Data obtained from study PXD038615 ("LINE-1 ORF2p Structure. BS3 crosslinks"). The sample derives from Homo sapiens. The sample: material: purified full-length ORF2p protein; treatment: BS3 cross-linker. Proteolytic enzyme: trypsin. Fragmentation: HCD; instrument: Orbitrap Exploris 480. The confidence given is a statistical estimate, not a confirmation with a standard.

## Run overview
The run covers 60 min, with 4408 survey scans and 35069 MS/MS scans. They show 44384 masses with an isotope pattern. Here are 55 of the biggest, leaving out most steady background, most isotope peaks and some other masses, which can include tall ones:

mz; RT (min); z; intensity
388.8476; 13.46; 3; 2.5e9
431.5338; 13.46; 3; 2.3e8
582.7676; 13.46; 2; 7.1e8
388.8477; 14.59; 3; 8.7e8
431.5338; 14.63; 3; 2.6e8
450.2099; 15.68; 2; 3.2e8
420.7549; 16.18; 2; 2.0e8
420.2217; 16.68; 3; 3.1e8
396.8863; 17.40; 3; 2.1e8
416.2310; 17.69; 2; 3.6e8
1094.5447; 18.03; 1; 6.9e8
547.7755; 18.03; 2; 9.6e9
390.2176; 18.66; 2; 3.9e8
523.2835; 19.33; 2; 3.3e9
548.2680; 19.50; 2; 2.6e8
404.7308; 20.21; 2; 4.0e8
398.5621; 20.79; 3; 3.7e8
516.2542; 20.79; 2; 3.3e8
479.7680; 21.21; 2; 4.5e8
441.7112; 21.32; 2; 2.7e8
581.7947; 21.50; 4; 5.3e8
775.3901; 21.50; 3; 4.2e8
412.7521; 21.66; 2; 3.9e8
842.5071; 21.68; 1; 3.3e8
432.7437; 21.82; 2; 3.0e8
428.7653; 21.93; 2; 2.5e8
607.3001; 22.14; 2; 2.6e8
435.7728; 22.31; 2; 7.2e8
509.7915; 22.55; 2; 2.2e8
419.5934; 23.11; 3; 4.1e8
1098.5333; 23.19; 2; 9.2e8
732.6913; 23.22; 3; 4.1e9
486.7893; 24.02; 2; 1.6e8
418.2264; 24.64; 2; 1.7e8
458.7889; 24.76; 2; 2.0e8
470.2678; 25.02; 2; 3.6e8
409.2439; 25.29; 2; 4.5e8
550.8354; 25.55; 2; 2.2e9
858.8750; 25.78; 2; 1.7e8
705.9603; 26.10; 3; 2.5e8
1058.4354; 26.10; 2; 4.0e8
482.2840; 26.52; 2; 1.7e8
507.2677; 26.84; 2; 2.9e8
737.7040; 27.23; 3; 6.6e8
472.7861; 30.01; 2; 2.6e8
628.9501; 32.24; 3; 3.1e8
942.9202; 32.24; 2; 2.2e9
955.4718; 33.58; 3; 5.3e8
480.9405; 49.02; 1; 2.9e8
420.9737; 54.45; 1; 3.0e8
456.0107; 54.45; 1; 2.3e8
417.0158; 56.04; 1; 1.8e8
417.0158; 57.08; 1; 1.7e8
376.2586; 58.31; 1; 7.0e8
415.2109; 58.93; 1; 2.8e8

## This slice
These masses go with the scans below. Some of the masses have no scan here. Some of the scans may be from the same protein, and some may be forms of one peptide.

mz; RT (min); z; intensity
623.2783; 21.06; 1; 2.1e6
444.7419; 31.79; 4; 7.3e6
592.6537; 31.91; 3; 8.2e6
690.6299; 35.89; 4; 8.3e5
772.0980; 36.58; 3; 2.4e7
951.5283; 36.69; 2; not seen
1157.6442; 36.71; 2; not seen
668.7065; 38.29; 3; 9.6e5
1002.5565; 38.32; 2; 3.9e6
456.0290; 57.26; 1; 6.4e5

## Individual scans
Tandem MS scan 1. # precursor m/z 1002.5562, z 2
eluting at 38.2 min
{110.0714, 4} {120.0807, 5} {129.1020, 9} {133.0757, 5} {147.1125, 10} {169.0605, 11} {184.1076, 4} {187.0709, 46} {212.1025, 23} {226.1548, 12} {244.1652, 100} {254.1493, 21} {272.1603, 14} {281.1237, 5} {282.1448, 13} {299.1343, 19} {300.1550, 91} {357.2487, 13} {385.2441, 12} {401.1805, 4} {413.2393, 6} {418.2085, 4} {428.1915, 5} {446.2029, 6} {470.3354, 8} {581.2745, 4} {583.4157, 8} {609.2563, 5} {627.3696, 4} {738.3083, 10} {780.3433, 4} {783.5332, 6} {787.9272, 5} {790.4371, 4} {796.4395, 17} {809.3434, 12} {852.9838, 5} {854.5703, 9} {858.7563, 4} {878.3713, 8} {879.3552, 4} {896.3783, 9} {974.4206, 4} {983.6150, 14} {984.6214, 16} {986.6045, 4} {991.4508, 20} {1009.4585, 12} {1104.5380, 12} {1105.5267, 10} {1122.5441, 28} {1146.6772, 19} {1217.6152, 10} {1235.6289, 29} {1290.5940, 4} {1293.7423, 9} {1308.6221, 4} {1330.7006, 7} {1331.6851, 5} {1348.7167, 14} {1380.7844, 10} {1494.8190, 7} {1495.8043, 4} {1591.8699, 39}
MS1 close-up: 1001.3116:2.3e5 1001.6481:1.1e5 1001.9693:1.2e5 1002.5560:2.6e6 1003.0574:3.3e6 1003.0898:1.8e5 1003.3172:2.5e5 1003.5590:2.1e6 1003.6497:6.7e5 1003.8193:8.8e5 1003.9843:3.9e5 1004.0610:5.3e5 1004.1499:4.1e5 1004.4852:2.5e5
Peak identities:
  147.1125 y1 +K
  244.1652 y2 +P
  357.2487 y3 +I
  470.3354 y4 +L
  583.4157 y5 +I
  783.5332 y7 +SI
  854.5703 y8 +A
  983.6150 y9 +E
  1146.6772 y10 +Y
  1293.7423 y11 +F
  1380.7844 y12 +S
  1494.8190 y13 +N
  1591.8699 y14 +P
  796.4395 y14++
  852.9838 y15++ +L
  187.0709 b2 +EG
  300.1550 b3 +I
  413.2393 b4 +L
  129.1020 y1-H2O
  226.1548 y2-H2O
  787.9272 y14-NH3++
  169.0605 b2-H2O
  282.1448 b3-H2O
  1290.5940 b12-H2O
  272.1603 a3
  385.2441 a4
  184.1076 internal-PN-CO
  212.1025 internal-PN
  281.1237 internal-PNS-H2O
  299.1343 internal-PNS
  446.2029 internal-PNSF
  738.3083 internal-PNSFYE
  120.0807 imm F
  984.6214 y9 isotope
Best match: EGILPNSFYEASIILIPK
Probability: 99%
From: LINE-1 retrotransposable element ORF2 protein (O00370)

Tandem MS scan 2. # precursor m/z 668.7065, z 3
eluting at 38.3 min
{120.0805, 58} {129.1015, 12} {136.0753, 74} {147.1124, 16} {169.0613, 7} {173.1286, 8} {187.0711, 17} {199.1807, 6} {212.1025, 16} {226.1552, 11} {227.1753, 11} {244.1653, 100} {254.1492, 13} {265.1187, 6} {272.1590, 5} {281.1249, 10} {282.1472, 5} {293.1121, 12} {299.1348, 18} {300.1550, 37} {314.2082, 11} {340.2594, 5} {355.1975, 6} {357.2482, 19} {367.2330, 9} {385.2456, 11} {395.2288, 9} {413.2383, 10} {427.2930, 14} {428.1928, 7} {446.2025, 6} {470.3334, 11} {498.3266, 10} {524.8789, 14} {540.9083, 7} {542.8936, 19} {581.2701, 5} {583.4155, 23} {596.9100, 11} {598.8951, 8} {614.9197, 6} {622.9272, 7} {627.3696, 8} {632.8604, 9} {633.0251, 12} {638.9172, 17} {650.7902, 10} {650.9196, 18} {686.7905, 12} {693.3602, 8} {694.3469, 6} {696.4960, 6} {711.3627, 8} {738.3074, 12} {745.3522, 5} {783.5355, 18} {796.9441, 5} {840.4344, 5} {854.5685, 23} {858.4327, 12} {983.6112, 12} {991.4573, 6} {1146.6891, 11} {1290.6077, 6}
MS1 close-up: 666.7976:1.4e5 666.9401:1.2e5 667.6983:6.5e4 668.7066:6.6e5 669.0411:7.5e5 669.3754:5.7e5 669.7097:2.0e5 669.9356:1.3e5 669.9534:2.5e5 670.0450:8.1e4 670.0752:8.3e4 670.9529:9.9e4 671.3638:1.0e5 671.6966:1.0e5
The same neutral mass as scan 1, at another charge and at about the same time. Recurring here: that scan's y1, y2, y3, y4, y5, y7, y8 and y9.
Peak identities:
  147.1124 y1 +K
  244.1653 y2 +P
  357.2482 y3 +I
  470.3334 y4 +L
  583.4155 y5 +I
  696.4960 y6 +I
  783.5355 y7 +S
  854.5685 y8 +A
  983.6112 y9 +E
  187.0711 b2 +EG
  300.1550 b3 +I
  413.2383 b4 +L
  711.3627 b7 +PNS
  858.4327 b8 +F
  129.1015 y1-H2O
  226.1552 y2-H2O
  169.0613 b2-H2O
  282.1472 b3-H2O
  395.2288 b4-H2O
  693.3602 b7-H2O
  1290.6077 b12-H2O
  272.1590 a3
  385.2456 a4
  199.1807 internal-IL-CO
  212.1025 internal-PN
  227.1753 internal-IL
  265.1187 internal-YE-CO
  281.1249 internal-PNS-H2O
  293.1121 internal-YE
  299.1348 internal-PNS
  314.2082 internal-SII
  340.2594 internal-IIL
  427.2930 internal-SIIL
  446.2025 internal-PNSF
  738.3074 internal-PNSFYE
  120.0805 imm F
  136.0753 imm Y
Best match: EGILPNSFYEASIILIPK
Probability: 99%
From: LINE-1 retrotransposable element ORF2 protein (O00370)

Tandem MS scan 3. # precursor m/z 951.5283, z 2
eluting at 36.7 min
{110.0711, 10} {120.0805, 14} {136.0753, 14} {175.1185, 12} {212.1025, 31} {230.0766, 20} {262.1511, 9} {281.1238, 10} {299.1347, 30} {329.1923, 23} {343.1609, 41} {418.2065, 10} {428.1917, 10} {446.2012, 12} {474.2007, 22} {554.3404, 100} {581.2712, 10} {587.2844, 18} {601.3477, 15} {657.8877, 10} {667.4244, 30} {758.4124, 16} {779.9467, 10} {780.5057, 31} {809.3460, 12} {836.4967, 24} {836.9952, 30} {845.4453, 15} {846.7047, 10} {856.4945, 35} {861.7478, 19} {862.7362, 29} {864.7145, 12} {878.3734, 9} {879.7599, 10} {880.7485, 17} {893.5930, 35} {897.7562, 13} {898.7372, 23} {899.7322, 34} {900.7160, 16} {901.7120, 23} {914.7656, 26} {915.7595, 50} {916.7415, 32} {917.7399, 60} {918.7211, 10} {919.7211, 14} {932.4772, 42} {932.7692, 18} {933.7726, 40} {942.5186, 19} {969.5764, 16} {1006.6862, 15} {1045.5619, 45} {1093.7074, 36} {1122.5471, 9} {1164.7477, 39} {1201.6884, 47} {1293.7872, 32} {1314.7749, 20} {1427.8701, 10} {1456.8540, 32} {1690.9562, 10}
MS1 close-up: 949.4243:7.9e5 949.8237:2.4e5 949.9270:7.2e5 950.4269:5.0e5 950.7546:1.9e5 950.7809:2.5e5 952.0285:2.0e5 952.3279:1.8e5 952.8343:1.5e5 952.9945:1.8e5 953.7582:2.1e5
Peak identities:
  175.1185 y1 +R
  329.1923 y3 +PG
  554.3404 y5 +PK
  667.4244 y6 +I
  780.5057 y7 +L
  893.5930 y8 +I
  1093.7074 y10 +SI
  1164.7477 y11 +A
  1293.7872 y12 +E
  1456.8540 y13 +Y
  1690.9562 y15 +SF
  212.1025 b2 +PN
  299.1347 b3 +S
  446.2012 b4 +F
  809.3460 b7 +YEA
  1122.5471 b10 +SII
  281.1238 b3-H2O
  428.1917 b4-H2O
  878.3734 b8-H2O
  418.2065 a4
  942.5186 p-H2O++
  120.0805 imm F
  136.0753 imm Y
Best match: PNSFYEASIILIPKPGR
Probability: 99%
From: LINE-1 retrotransposable element ORF2 protein (O00370)

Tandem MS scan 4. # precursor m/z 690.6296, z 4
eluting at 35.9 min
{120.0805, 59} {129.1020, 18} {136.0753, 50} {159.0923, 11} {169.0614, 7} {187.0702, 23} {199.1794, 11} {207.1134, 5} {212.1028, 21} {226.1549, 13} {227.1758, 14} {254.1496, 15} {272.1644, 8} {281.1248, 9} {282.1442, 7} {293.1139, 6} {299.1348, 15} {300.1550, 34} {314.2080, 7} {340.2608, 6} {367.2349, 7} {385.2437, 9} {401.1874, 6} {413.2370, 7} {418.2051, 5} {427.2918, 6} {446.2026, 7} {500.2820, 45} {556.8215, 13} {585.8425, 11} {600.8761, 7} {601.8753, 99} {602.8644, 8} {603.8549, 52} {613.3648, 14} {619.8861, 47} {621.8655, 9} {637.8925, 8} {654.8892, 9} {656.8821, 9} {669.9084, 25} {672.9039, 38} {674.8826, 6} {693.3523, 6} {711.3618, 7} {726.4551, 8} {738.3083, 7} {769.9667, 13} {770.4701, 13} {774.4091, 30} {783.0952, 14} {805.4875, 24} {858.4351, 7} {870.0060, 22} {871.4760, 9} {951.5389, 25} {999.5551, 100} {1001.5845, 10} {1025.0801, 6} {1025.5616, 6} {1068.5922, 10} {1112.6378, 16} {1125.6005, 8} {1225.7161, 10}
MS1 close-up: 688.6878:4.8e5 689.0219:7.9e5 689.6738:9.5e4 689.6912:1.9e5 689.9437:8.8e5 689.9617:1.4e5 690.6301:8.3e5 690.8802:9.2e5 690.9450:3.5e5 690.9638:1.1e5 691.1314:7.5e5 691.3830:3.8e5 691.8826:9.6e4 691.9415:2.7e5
Against scan 1, this peptide measures about 755.39 Da heavier. The peaks in common include that scan's b2, b3 and b4. Moved by the same mass: that scan's y2 to 999.5551 (y9 here), y3 to 1112.6378 (y10 here), y4 to 1225.7161 (y11 here).
Peak identities:
  774.4091 y7
  999.5551 y9 +PK
  500.2820 y9++
  1112.6378 y10 +I
  556.8215 y10++
  1225.7161 y11 +L
  613.3648 y11++
  669.9084 y12++ +I
  726.4551 y13++ +I
  769.9667 y14++ +S
  805.4875 y15++ +A
  870.0060 y16++ +E
  951.5389 y17++ +Y
  1025.0801 y18++ +F
  1068.5922 y19++ +S
  1125.6005 y20++ +N
  783.0952 y21+++ +P
  187.0702 b2 +EG
  300.1550 b3 +I
  413.2370 b4 +L
  711.3618 b7 +PNS
  858.4351 b8 +F
  129.1020 y1-H2O
  169.0614 b2-H2O
  282.1442 b3-H2O
  693.3523 b7-H2O
  272.1644 a3
  385.2437 a4
  199.1794 internal-IL-CO
  212.1028 internal-PN
  226.1549 internal-PK
  227.1758 internal-IL
  281.1248 internal-PNS-H2O
  293.1139 internal-YE
  299.1348 internal-PNS
  314.2080 internal-SII
  340.2608 internal-IIL
  427.2918 internal-SIIL
  446.2026 internal-PNSF
  738.3083 internal-PNSFYE
  120.0805 imm F
  136.0753 imm Y
  770.4701 y14++ isotope
Best match: EGILPNSFYEASIILIPKPGRDTTK
Probability: 99%
From: LINE-1 retrotransposable element ORF2 protein (O00370)

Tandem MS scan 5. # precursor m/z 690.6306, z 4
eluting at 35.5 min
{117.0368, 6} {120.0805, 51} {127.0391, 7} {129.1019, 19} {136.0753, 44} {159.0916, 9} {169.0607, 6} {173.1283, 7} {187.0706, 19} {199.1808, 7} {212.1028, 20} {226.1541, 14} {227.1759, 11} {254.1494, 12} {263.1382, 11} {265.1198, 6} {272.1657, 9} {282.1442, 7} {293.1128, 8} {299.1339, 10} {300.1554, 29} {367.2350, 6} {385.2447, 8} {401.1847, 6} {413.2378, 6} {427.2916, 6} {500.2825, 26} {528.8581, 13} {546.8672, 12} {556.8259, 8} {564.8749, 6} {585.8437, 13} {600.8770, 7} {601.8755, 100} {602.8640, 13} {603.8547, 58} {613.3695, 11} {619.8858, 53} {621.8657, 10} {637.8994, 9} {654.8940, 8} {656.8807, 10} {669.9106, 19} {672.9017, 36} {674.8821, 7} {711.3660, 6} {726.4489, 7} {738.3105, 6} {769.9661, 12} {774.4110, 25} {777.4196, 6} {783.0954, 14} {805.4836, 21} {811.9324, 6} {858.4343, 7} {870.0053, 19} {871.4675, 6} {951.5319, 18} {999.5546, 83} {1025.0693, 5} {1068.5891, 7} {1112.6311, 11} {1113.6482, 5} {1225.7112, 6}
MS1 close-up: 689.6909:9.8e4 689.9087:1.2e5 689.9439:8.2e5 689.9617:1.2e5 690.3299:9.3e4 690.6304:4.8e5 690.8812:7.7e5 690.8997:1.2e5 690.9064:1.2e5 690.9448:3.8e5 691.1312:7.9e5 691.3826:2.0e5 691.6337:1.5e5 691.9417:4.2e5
The same precursor as scan 4 and at about the same time. Recurring here: that scan's y13++, y14++, y15++, y16++, y17++, y18++, y19++ and y21+++.
Peak identities:
  774.4110 y7
  999.5546 y9 +PK
  500.2825 y9++
  1112.6311 y10 +I
  556.8259 y10++
  1225.7112 y11 +L
  613.3695 y11++
  669.9106 y12++ +I
  726.4489 y13++ +I
  769.9661 y14++ +S
  805.4836 y15++ +A
  870.0053 y16++ +E
  951.5319 y17++ +Y
  1025.0693 y18++ +F
  1068.5891 y19++ +S
  783.0954 y21+++ +PN
  187.0706 b2 +EG
  300.1554 b3 +I
  413.2378 b4 +L
  711.3660 b7 +PNS
  858.4343 b8 +F
  129.1019 y1-H2O
  169.0607 b2-H2O
  282.1442 b3-H2O
  385.2447 a4
  199.1808 internal-IL-CO
  212.1028 internal-PN
  226.1541 internal-PK
  227.1759 internal-IL
  265.1198 internal-YE-CO
  293.1128 internal-YE
  299.1339 internal-PNS
  427.2916 internal-SIIL
  738.3105 internal-PNSFYE
  120.0805 imm F
  136.0753 imm Y
Best match: EGILPNSFYEASIILIPKPGRDTTK
Probability: 99%
From: LINE-1 retrotransposable element ORF2 protein (O00370)

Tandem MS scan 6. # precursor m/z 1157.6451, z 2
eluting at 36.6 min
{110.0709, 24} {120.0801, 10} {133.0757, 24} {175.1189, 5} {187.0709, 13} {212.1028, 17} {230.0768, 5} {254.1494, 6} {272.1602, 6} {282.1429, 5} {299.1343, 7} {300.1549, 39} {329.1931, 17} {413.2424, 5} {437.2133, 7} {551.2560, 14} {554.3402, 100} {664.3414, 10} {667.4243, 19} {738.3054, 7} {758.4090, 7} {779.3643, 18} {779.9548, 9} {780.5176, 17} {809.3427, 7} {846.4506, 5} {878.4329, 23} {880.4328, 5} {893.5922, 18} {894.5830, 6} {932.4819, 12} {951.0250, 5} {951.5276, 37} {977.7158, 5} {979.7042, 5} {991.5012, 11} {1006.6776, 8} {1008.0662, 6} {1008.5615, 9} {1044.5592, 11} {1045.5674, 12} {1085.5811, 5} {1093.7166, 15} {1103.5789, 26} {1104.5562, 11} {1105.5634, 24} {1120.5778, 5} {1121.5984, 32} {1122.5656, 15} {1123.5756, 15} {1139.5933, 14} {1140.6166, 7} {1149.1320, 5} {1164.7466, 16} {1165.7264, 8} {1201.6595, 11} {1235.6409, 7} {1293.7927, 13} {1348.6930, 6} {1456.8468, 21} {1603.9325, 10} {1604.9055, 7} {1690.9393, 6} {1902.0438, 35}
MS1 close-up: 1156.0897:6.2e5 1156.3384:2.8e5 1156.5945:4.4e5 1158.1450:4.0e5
Compared with scan 1, this peptide measures about 310.18 Da heavier. Shared peaks include that scan's b2, b3 and b4. Shifted by that mass: scan 1's y2 to 554.3402 (y5 here), y3 to 667.4243 (y6 here), y4 to 780.5176 (y7 here), y5 to 893.5922 (y8 here), y7 to 1093.7166 (y10 here).
Peak identities:
  175.1189 y1 +R
  329.1931 y3 +PG
  554.3402 y5 +PK
  667.4243 y6 +I
  780.5176 y7 +L
  893.5922 y8 +I
  1006.6776 y9 +I
  1093.7166 y10 +S
  1164.7466 y11 +A
  1293.7927 y12 +E
  1456.8468 y13 +Y
  1603.9325 y14 +F
  1690.9393 y15 +S
  1902.0438 y17 +PN
  951.5276 y17++
  1008.0662 y18++ +L
  187.0709 b2 +EG
  300.1549 b3 +I
  413.2424 b4 +L
  282.1429 b3-H2O
  272.1602 a3
  1149.1320 p-NH3++
  212.1028 internal-PN
  299.1343 internal-PNS
  738.3054 internal-PNSFYE
  120.0801 imm F
  1008.5615 y18++ isotope
Best match: EGILPNSFYEASIILIPKPGR
Probability: 99%
From: LINE-1 retrotransposable element ORF2 protein (O00370)

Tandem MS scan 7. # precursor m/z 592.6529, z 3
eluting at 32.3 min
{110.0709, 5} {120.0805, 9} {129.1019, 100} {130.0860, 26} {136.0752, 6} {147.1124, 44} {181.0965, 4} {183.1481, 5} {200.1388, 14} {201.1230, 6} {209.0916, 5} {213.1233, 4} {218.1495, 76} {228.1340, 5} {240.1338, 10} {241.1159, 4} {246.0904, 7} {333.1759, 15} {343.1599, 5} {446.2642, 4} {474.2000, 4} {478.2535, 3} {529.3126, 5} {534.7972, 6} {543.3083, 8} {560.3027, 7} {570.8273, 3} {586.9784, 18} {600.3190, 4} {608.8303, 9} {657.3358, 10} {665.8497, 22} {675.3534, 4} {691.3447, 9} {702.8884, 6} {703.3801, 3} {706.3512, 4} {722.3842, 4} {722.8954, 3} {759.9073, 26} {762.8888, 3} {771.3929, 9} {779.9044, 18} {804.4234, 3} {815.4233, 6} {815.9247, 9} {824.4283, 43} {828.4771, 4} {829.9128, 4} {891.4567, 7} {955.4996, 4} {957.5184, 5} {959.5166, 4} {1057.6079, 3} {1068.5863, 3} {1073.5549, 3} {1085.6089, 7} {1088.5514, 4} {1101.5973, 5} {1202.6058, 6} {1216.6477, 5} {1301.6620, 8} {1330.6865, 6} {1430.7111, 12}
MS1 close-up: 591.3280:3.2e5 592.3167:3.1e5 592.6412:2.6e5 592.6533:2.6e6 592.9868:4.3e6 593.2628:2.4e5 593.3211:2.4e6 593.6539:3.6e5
Peak identities:
  147.1124 y1 +K
  218.1495 y2 +A
  333.1759 y3 +D
  446.2642 y4 +I
  560.3027 y5 +N
  691.3447 y6 +M
  804.4234 y7 +L
  891.4567 y8 +S
  1101.5973 y10 +PI
  702.8884 y12++ +FR
  759.9073 y13++ +N
  824.4283 y14++ +E
  675.3534 b5
  1085.6089 b9
  543.3083 b9++
  1216.6477 b10 +M
  608.8303 b10++
  1330.6865 b11 +N
  665.8497 b11++
  722.3842 b12++ +I
  779.9044 b13++ +D
  815.4233 b14++ +A
  129.1019 y1-H2O
  130.0860 y1-NH3
  200.1388 y2-H2O
  201.1230 y2-NH3
  240.1338 b2-H2O
  241.1159 b2-NH3
  955.4996 b8-NH3
  478.2535 b8-NH3++
  1068.5863 b9-NH3
  534.7972 b9-NH3++
  600.3190 b10-NH3++
  771.3929 b13-NH3++
  1057.6079 a9
  586.9784 p-NH3+++
  228.1340 internal-NI
  246.0904 internal-MN
  343.1599 internal-NID
  474.2000 internal-MNID
  120.0805 imm F
  815.9247 b14++ isotope
Best match: KENFRPISLMNIDAK
Probability: 99%
From: LINE-1 retrotransposable element ORF2 protein (O00370)

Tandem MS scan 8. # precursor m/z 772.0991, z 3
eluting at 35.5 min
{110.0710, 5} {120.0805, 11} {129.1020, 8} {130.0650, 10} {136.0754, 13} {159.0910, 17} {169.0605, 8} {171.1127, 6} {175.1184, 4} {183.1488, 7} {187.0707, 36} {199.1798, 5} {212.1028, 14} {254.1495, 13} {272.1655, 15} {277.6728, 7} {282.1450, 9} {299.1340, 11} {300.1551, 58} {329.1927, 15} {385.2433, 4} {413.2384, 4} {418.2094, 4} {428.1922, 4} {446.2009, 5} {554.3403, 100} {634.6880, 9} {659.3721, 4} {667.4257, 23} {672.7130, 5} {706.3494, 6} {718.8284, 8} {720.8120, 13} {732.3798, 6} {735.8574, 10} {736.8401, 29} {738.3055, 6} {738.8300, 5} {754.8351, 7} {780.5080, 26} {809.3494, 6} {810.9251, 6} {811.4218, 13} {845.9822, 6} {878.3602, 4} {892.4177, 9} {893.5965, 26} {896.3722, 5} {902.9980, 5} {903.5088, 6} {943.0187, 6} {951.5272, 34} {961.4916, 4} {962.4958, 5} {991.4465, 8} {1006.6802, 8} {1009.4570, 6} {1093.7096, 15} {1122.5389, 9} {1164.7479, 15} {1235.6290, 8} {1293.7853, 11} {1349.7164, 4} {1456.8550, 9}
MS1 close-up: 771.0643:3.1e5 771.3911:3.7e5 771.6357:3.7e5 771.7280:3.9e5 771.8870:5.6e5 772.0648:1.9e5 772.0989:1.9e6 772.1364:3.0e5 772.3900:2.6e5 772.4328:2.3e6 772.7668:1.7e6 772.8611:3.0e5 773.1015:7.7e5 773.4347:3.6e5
Same neutral mass as scan 6, in a different charge state. Shared peaks include scan 6's y7, y8, y9, y10, y11, y12, y13 and y17++.
Peak identities:
  175.1184 y1 +R
  329.1927 y3 +PG
  554.3403 y5 +PK
  277.6728 y5++
  667.4257 y6 +I
  780.5080 y7 +L
  893.5965 y8 +I
  1006.6802 y9 +I
  1093.7096 y10 +S
  1164.7479 y11 +A
  1293.7853 y12 +E
  1456.8550 y13 +Y
  845.9822 y15++ +SF
  902.9980 y16++ +N
  951.5272 y17++ +P
  187.0707 b2 +EG
  300.1551 b3 +I
  413.2384 b4 +L
  943.0187 y17-NH3++
  169.0605 b2-H2O
  282.1450 b3-H2O
  385.2433 a4
  171.1127 internal-GI
  212.1028 internal-PN
  299.1340 internal-PNS
  446.2009 internal-PNSF
  738.3055 internal-PNSFYE
  120.0805 imm F
  136.0754 imm Y
Best match: EGILPNSFYEASIILIPKPGR
Probability: 99%
From: LINE-1 retrotransposable element ORF2 protein (O00370)

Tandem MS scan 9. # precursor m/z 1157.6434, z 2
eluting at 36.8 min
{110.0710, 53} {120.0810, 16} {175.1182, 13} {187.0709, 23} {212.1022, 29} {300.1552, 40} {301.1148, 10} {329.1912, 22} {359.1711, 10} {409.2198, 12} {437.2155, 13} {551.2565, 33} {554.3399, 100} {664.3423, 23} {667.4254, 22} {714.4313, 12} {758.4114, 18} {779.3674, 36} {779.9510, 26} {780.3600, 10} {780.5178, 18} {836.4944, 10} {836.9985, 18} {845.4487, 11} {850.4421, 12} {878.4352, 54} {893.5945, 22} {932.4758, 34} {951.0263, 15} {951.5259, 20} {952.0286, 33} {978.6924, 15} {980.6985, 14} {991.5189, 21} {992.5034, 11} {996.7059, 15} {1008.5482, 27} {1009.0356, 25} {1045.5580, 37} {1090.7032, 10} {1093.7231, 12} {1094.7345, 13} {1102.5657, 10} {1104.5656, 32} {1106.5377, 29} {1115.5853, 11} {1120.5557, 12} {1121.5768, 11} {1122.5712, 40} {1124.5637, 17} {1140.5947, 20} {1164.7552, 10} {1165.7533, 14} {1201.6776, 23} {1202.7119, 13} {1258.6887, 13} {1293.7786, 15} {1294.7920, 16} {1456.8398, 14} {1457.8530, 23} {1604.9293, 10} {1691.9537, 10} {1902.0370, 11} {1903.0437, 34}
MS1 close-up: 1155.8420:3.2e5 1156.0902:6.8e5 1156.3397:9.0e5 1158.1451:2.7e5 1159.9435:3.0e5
Same neutral mass as scan 8, at another charge. Recurring here: that scan's y6, y7, y8, y10, y11, y12, y13 and y17++.
Peak identities:
  175.1182 y1 +R
  329.1912 y3 +PG
  554.3399 y5 +PK
  667.4254 y6 +I
  780.5178 y7 +L
  893.5945 y8 +I
  1093.7231 y10 +SI
  1164.7552 y11 +A
  1293.7786 y12 +E
  1456.8398 y13 +Y
  1902.0370 y17
  951.5259 y17++
  187.0709 b2 +EG
  300.1552 b3 +I
  120.0810 imm F
  952.0286 y17++ isotope
  1094.7345 y10 isotope
  1165.7533 y11 isotope
  1294.7920 y12 isotope
  1457.8530 y13 isotope
Best match: EGILPNSFYEASIILIPKPGR
Probability: 99%
From: LINE-1 retrotransposable element ORF2 protein (O00370)

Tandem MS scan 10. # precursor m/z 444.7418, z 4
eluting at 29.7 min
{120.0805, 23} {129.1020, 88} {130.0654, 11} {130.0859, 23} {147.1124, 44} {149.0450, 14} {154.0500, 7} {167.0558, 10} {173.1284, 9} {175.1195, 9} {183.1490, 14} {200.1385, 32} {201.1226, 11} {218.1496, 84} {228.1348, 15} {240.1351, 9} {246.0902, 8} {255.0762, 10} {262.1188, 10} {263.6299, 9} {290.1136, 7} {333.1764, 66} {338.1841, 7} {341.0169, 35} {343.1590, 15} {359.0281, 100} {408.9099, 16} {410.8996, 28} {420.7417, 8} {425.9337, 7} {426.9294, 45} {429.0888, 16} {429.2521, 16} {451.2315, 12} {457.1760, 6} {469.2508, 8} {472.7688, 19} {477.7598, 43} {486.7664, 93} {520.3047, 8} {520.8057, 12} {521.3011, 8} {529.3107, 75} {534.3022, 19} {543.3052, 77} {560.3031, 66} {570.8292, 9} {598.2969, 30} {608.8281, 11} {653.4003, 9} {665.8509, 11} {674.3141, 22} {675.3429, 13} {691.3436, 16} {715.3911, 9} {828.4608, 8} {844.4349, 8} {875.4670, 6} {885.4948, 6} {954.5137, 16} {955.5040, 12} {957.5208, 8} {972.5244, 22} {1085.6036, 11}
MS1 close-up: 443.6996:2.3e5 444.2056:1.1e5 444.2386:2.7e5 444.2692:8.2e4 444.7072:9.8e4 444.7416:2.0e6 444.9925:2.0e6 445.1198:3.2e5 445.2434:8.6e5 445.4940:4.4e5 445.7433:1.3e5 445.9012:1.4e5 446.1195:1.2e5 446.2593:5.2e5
Same neutral mass as scan 7, at another charge, but 3 min earlier. The peaks in common include scan 7's b9++, b10++, b11++, y1, y2, y3, y5 and y6.
Peak identities:
  147.1124 y1 +K
  218.1496 y2 +A
  333.1764 y3 +D
  560.3031 y5 +NI
  691.3436 y6 +M
  338.1841 b5++
  885.4948 b7 +PI
  972.5244 b8 +S
  486.7664 b8++
  1085.6036 b9 +L
  543.3052 b9++
  608.8281 b10++ +M
  665.8509 b11++ +N
  129.1020 y1-H2O
  130.0859 y1-NH3
  200.1385 y2-H2O
  201.1226 y2-NH3
  674.3141 y6-NH3
  240.1351 b2-H2O
  954.5137 b8-H2O
  955.5040 b8-NH3
  477.7598 b8-H2O++
  534.3022 b9-H2O++
  228.1348 internal-NI
  246.0902 internal-MN
  262.1188 internal-NF
  343.1590 internal-NID
  120.0805 imm F
Best match: KENFRPISLMNIDAK
Probability: 99%
From: LINE-1 retrotransposable element ORF2 protein (O00370)

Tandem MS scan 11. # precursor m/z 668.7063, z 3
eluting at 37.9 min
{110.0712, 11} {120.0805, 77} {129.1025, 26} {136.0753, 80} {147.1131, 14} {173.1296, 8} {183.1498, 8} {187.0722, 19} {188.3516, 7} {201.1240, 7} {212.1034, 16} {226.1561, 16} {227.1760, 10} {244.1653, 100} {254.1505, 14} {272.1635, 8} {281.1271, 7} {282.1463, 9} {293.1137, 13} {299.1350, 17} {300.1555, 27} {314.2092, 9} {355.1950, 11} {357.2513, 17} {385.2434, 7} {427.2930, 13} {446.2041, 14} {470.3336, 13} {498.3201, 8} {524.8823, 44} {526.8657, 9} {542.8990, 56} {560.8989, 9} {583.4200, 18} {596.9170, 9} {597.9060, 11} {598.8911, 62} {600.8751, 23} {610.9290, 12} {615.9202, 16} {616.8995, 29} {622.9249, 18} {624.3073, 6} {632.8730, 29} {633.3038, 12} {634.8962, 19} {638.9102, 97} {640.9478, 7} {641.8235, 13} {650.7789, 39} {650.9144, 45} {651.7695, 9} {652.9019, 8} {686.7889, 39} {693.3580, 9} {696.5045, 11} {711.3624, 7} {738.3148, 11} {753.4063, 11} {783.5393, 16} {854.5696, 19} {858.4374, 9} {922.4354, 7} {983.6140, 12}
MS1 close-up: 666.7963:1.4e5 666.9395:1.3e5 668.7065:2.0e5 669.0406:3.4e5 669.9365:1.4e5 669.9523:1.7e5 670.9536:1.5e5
The same precursor as scan 2 and at about the same time. Recurring here: scan 2's y2, y3, y4, y5, y6, y7, y8 and y9.
Peak identities:
  147.1131 y1 +K
  244.1653 y2 +P
  357.2513 y3 +I
  470.3336 y4 +L
  583.4200 y5 +I
  696.5045 y6 +I
  783.5393 y7 +S
  854.5696 y8 +A
  983.6140 y9 +E
  187.0722 b2 +EG
  300.1555 b3 +I
  711.3624 b7
  858.4374 b8 +F
  129.1025 y1-H2O
  226.1561 y2-H2O
  282.1463 b3-H2O
  693.3580 b7-H2O
  272.1635 a3
  281.1271 internal-PNS-H2O
  299.1350 internal-PNS
  314.2092 internal-SII
  385.2434 internal-ASII
  427.2930 internal-SIIL
  446.2041 internal-PNSF
  738.3148 internal-PNSFYE
  120.0805 imm F
  136.0753 imm Y
Best match: EGILPNSFYEASIILIPK
Probability: 99%
From: LINE-1 retrotransposable element ORF2 protein (O00370)

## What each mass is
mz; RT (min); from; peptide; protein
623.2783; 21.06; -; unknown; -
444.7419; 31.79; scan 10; KENFRPISLMNIDAK; LINE-1 retrotransposable element ORF2 protein (O00370)
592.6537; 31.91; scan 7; KENFRPISLMNIDAK; LINE-1 retrotransposable element ORF2 protein (O00370)
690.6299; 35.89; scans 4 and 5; EGILPNSFYEASIILIPKPGRDTTK; LINE-1 retrotransposable element ORF2 protein (O00370)
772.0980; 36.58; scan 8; EGILPNSFYEASIILIPKPGR; LINE-1 retrotransposable element ORF2 protein (O00370)
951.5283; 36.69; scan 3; PNSFYEASIILIPKPGR; LINE-1 retrotransposable element ORF2 protein (O00370)
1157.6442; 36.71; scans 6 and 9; EGILPNSFYEASIILIPKPGR; LINE-1 retrotransposable element ORF2 protein (O00370)
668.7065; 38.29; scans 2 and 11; EGILPNSFYEASIILIPK; LINE-1 retrotransposable element ORF2 protein (O00370)
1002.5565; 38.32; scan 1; EGILPNSFYEASIILIPK; LINE-1 retrotransposable element ORF2 protein (O00370)
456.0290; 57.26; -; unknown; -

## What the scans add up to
- Scans 1, 2, 3, 4, 5, 6, 7, 8, 9, 10 and 11: 5 peptides of LINE-1 retrotransposable element ORF2 protein (O00370). These scans cover residues 502-541 of its 1275 residues.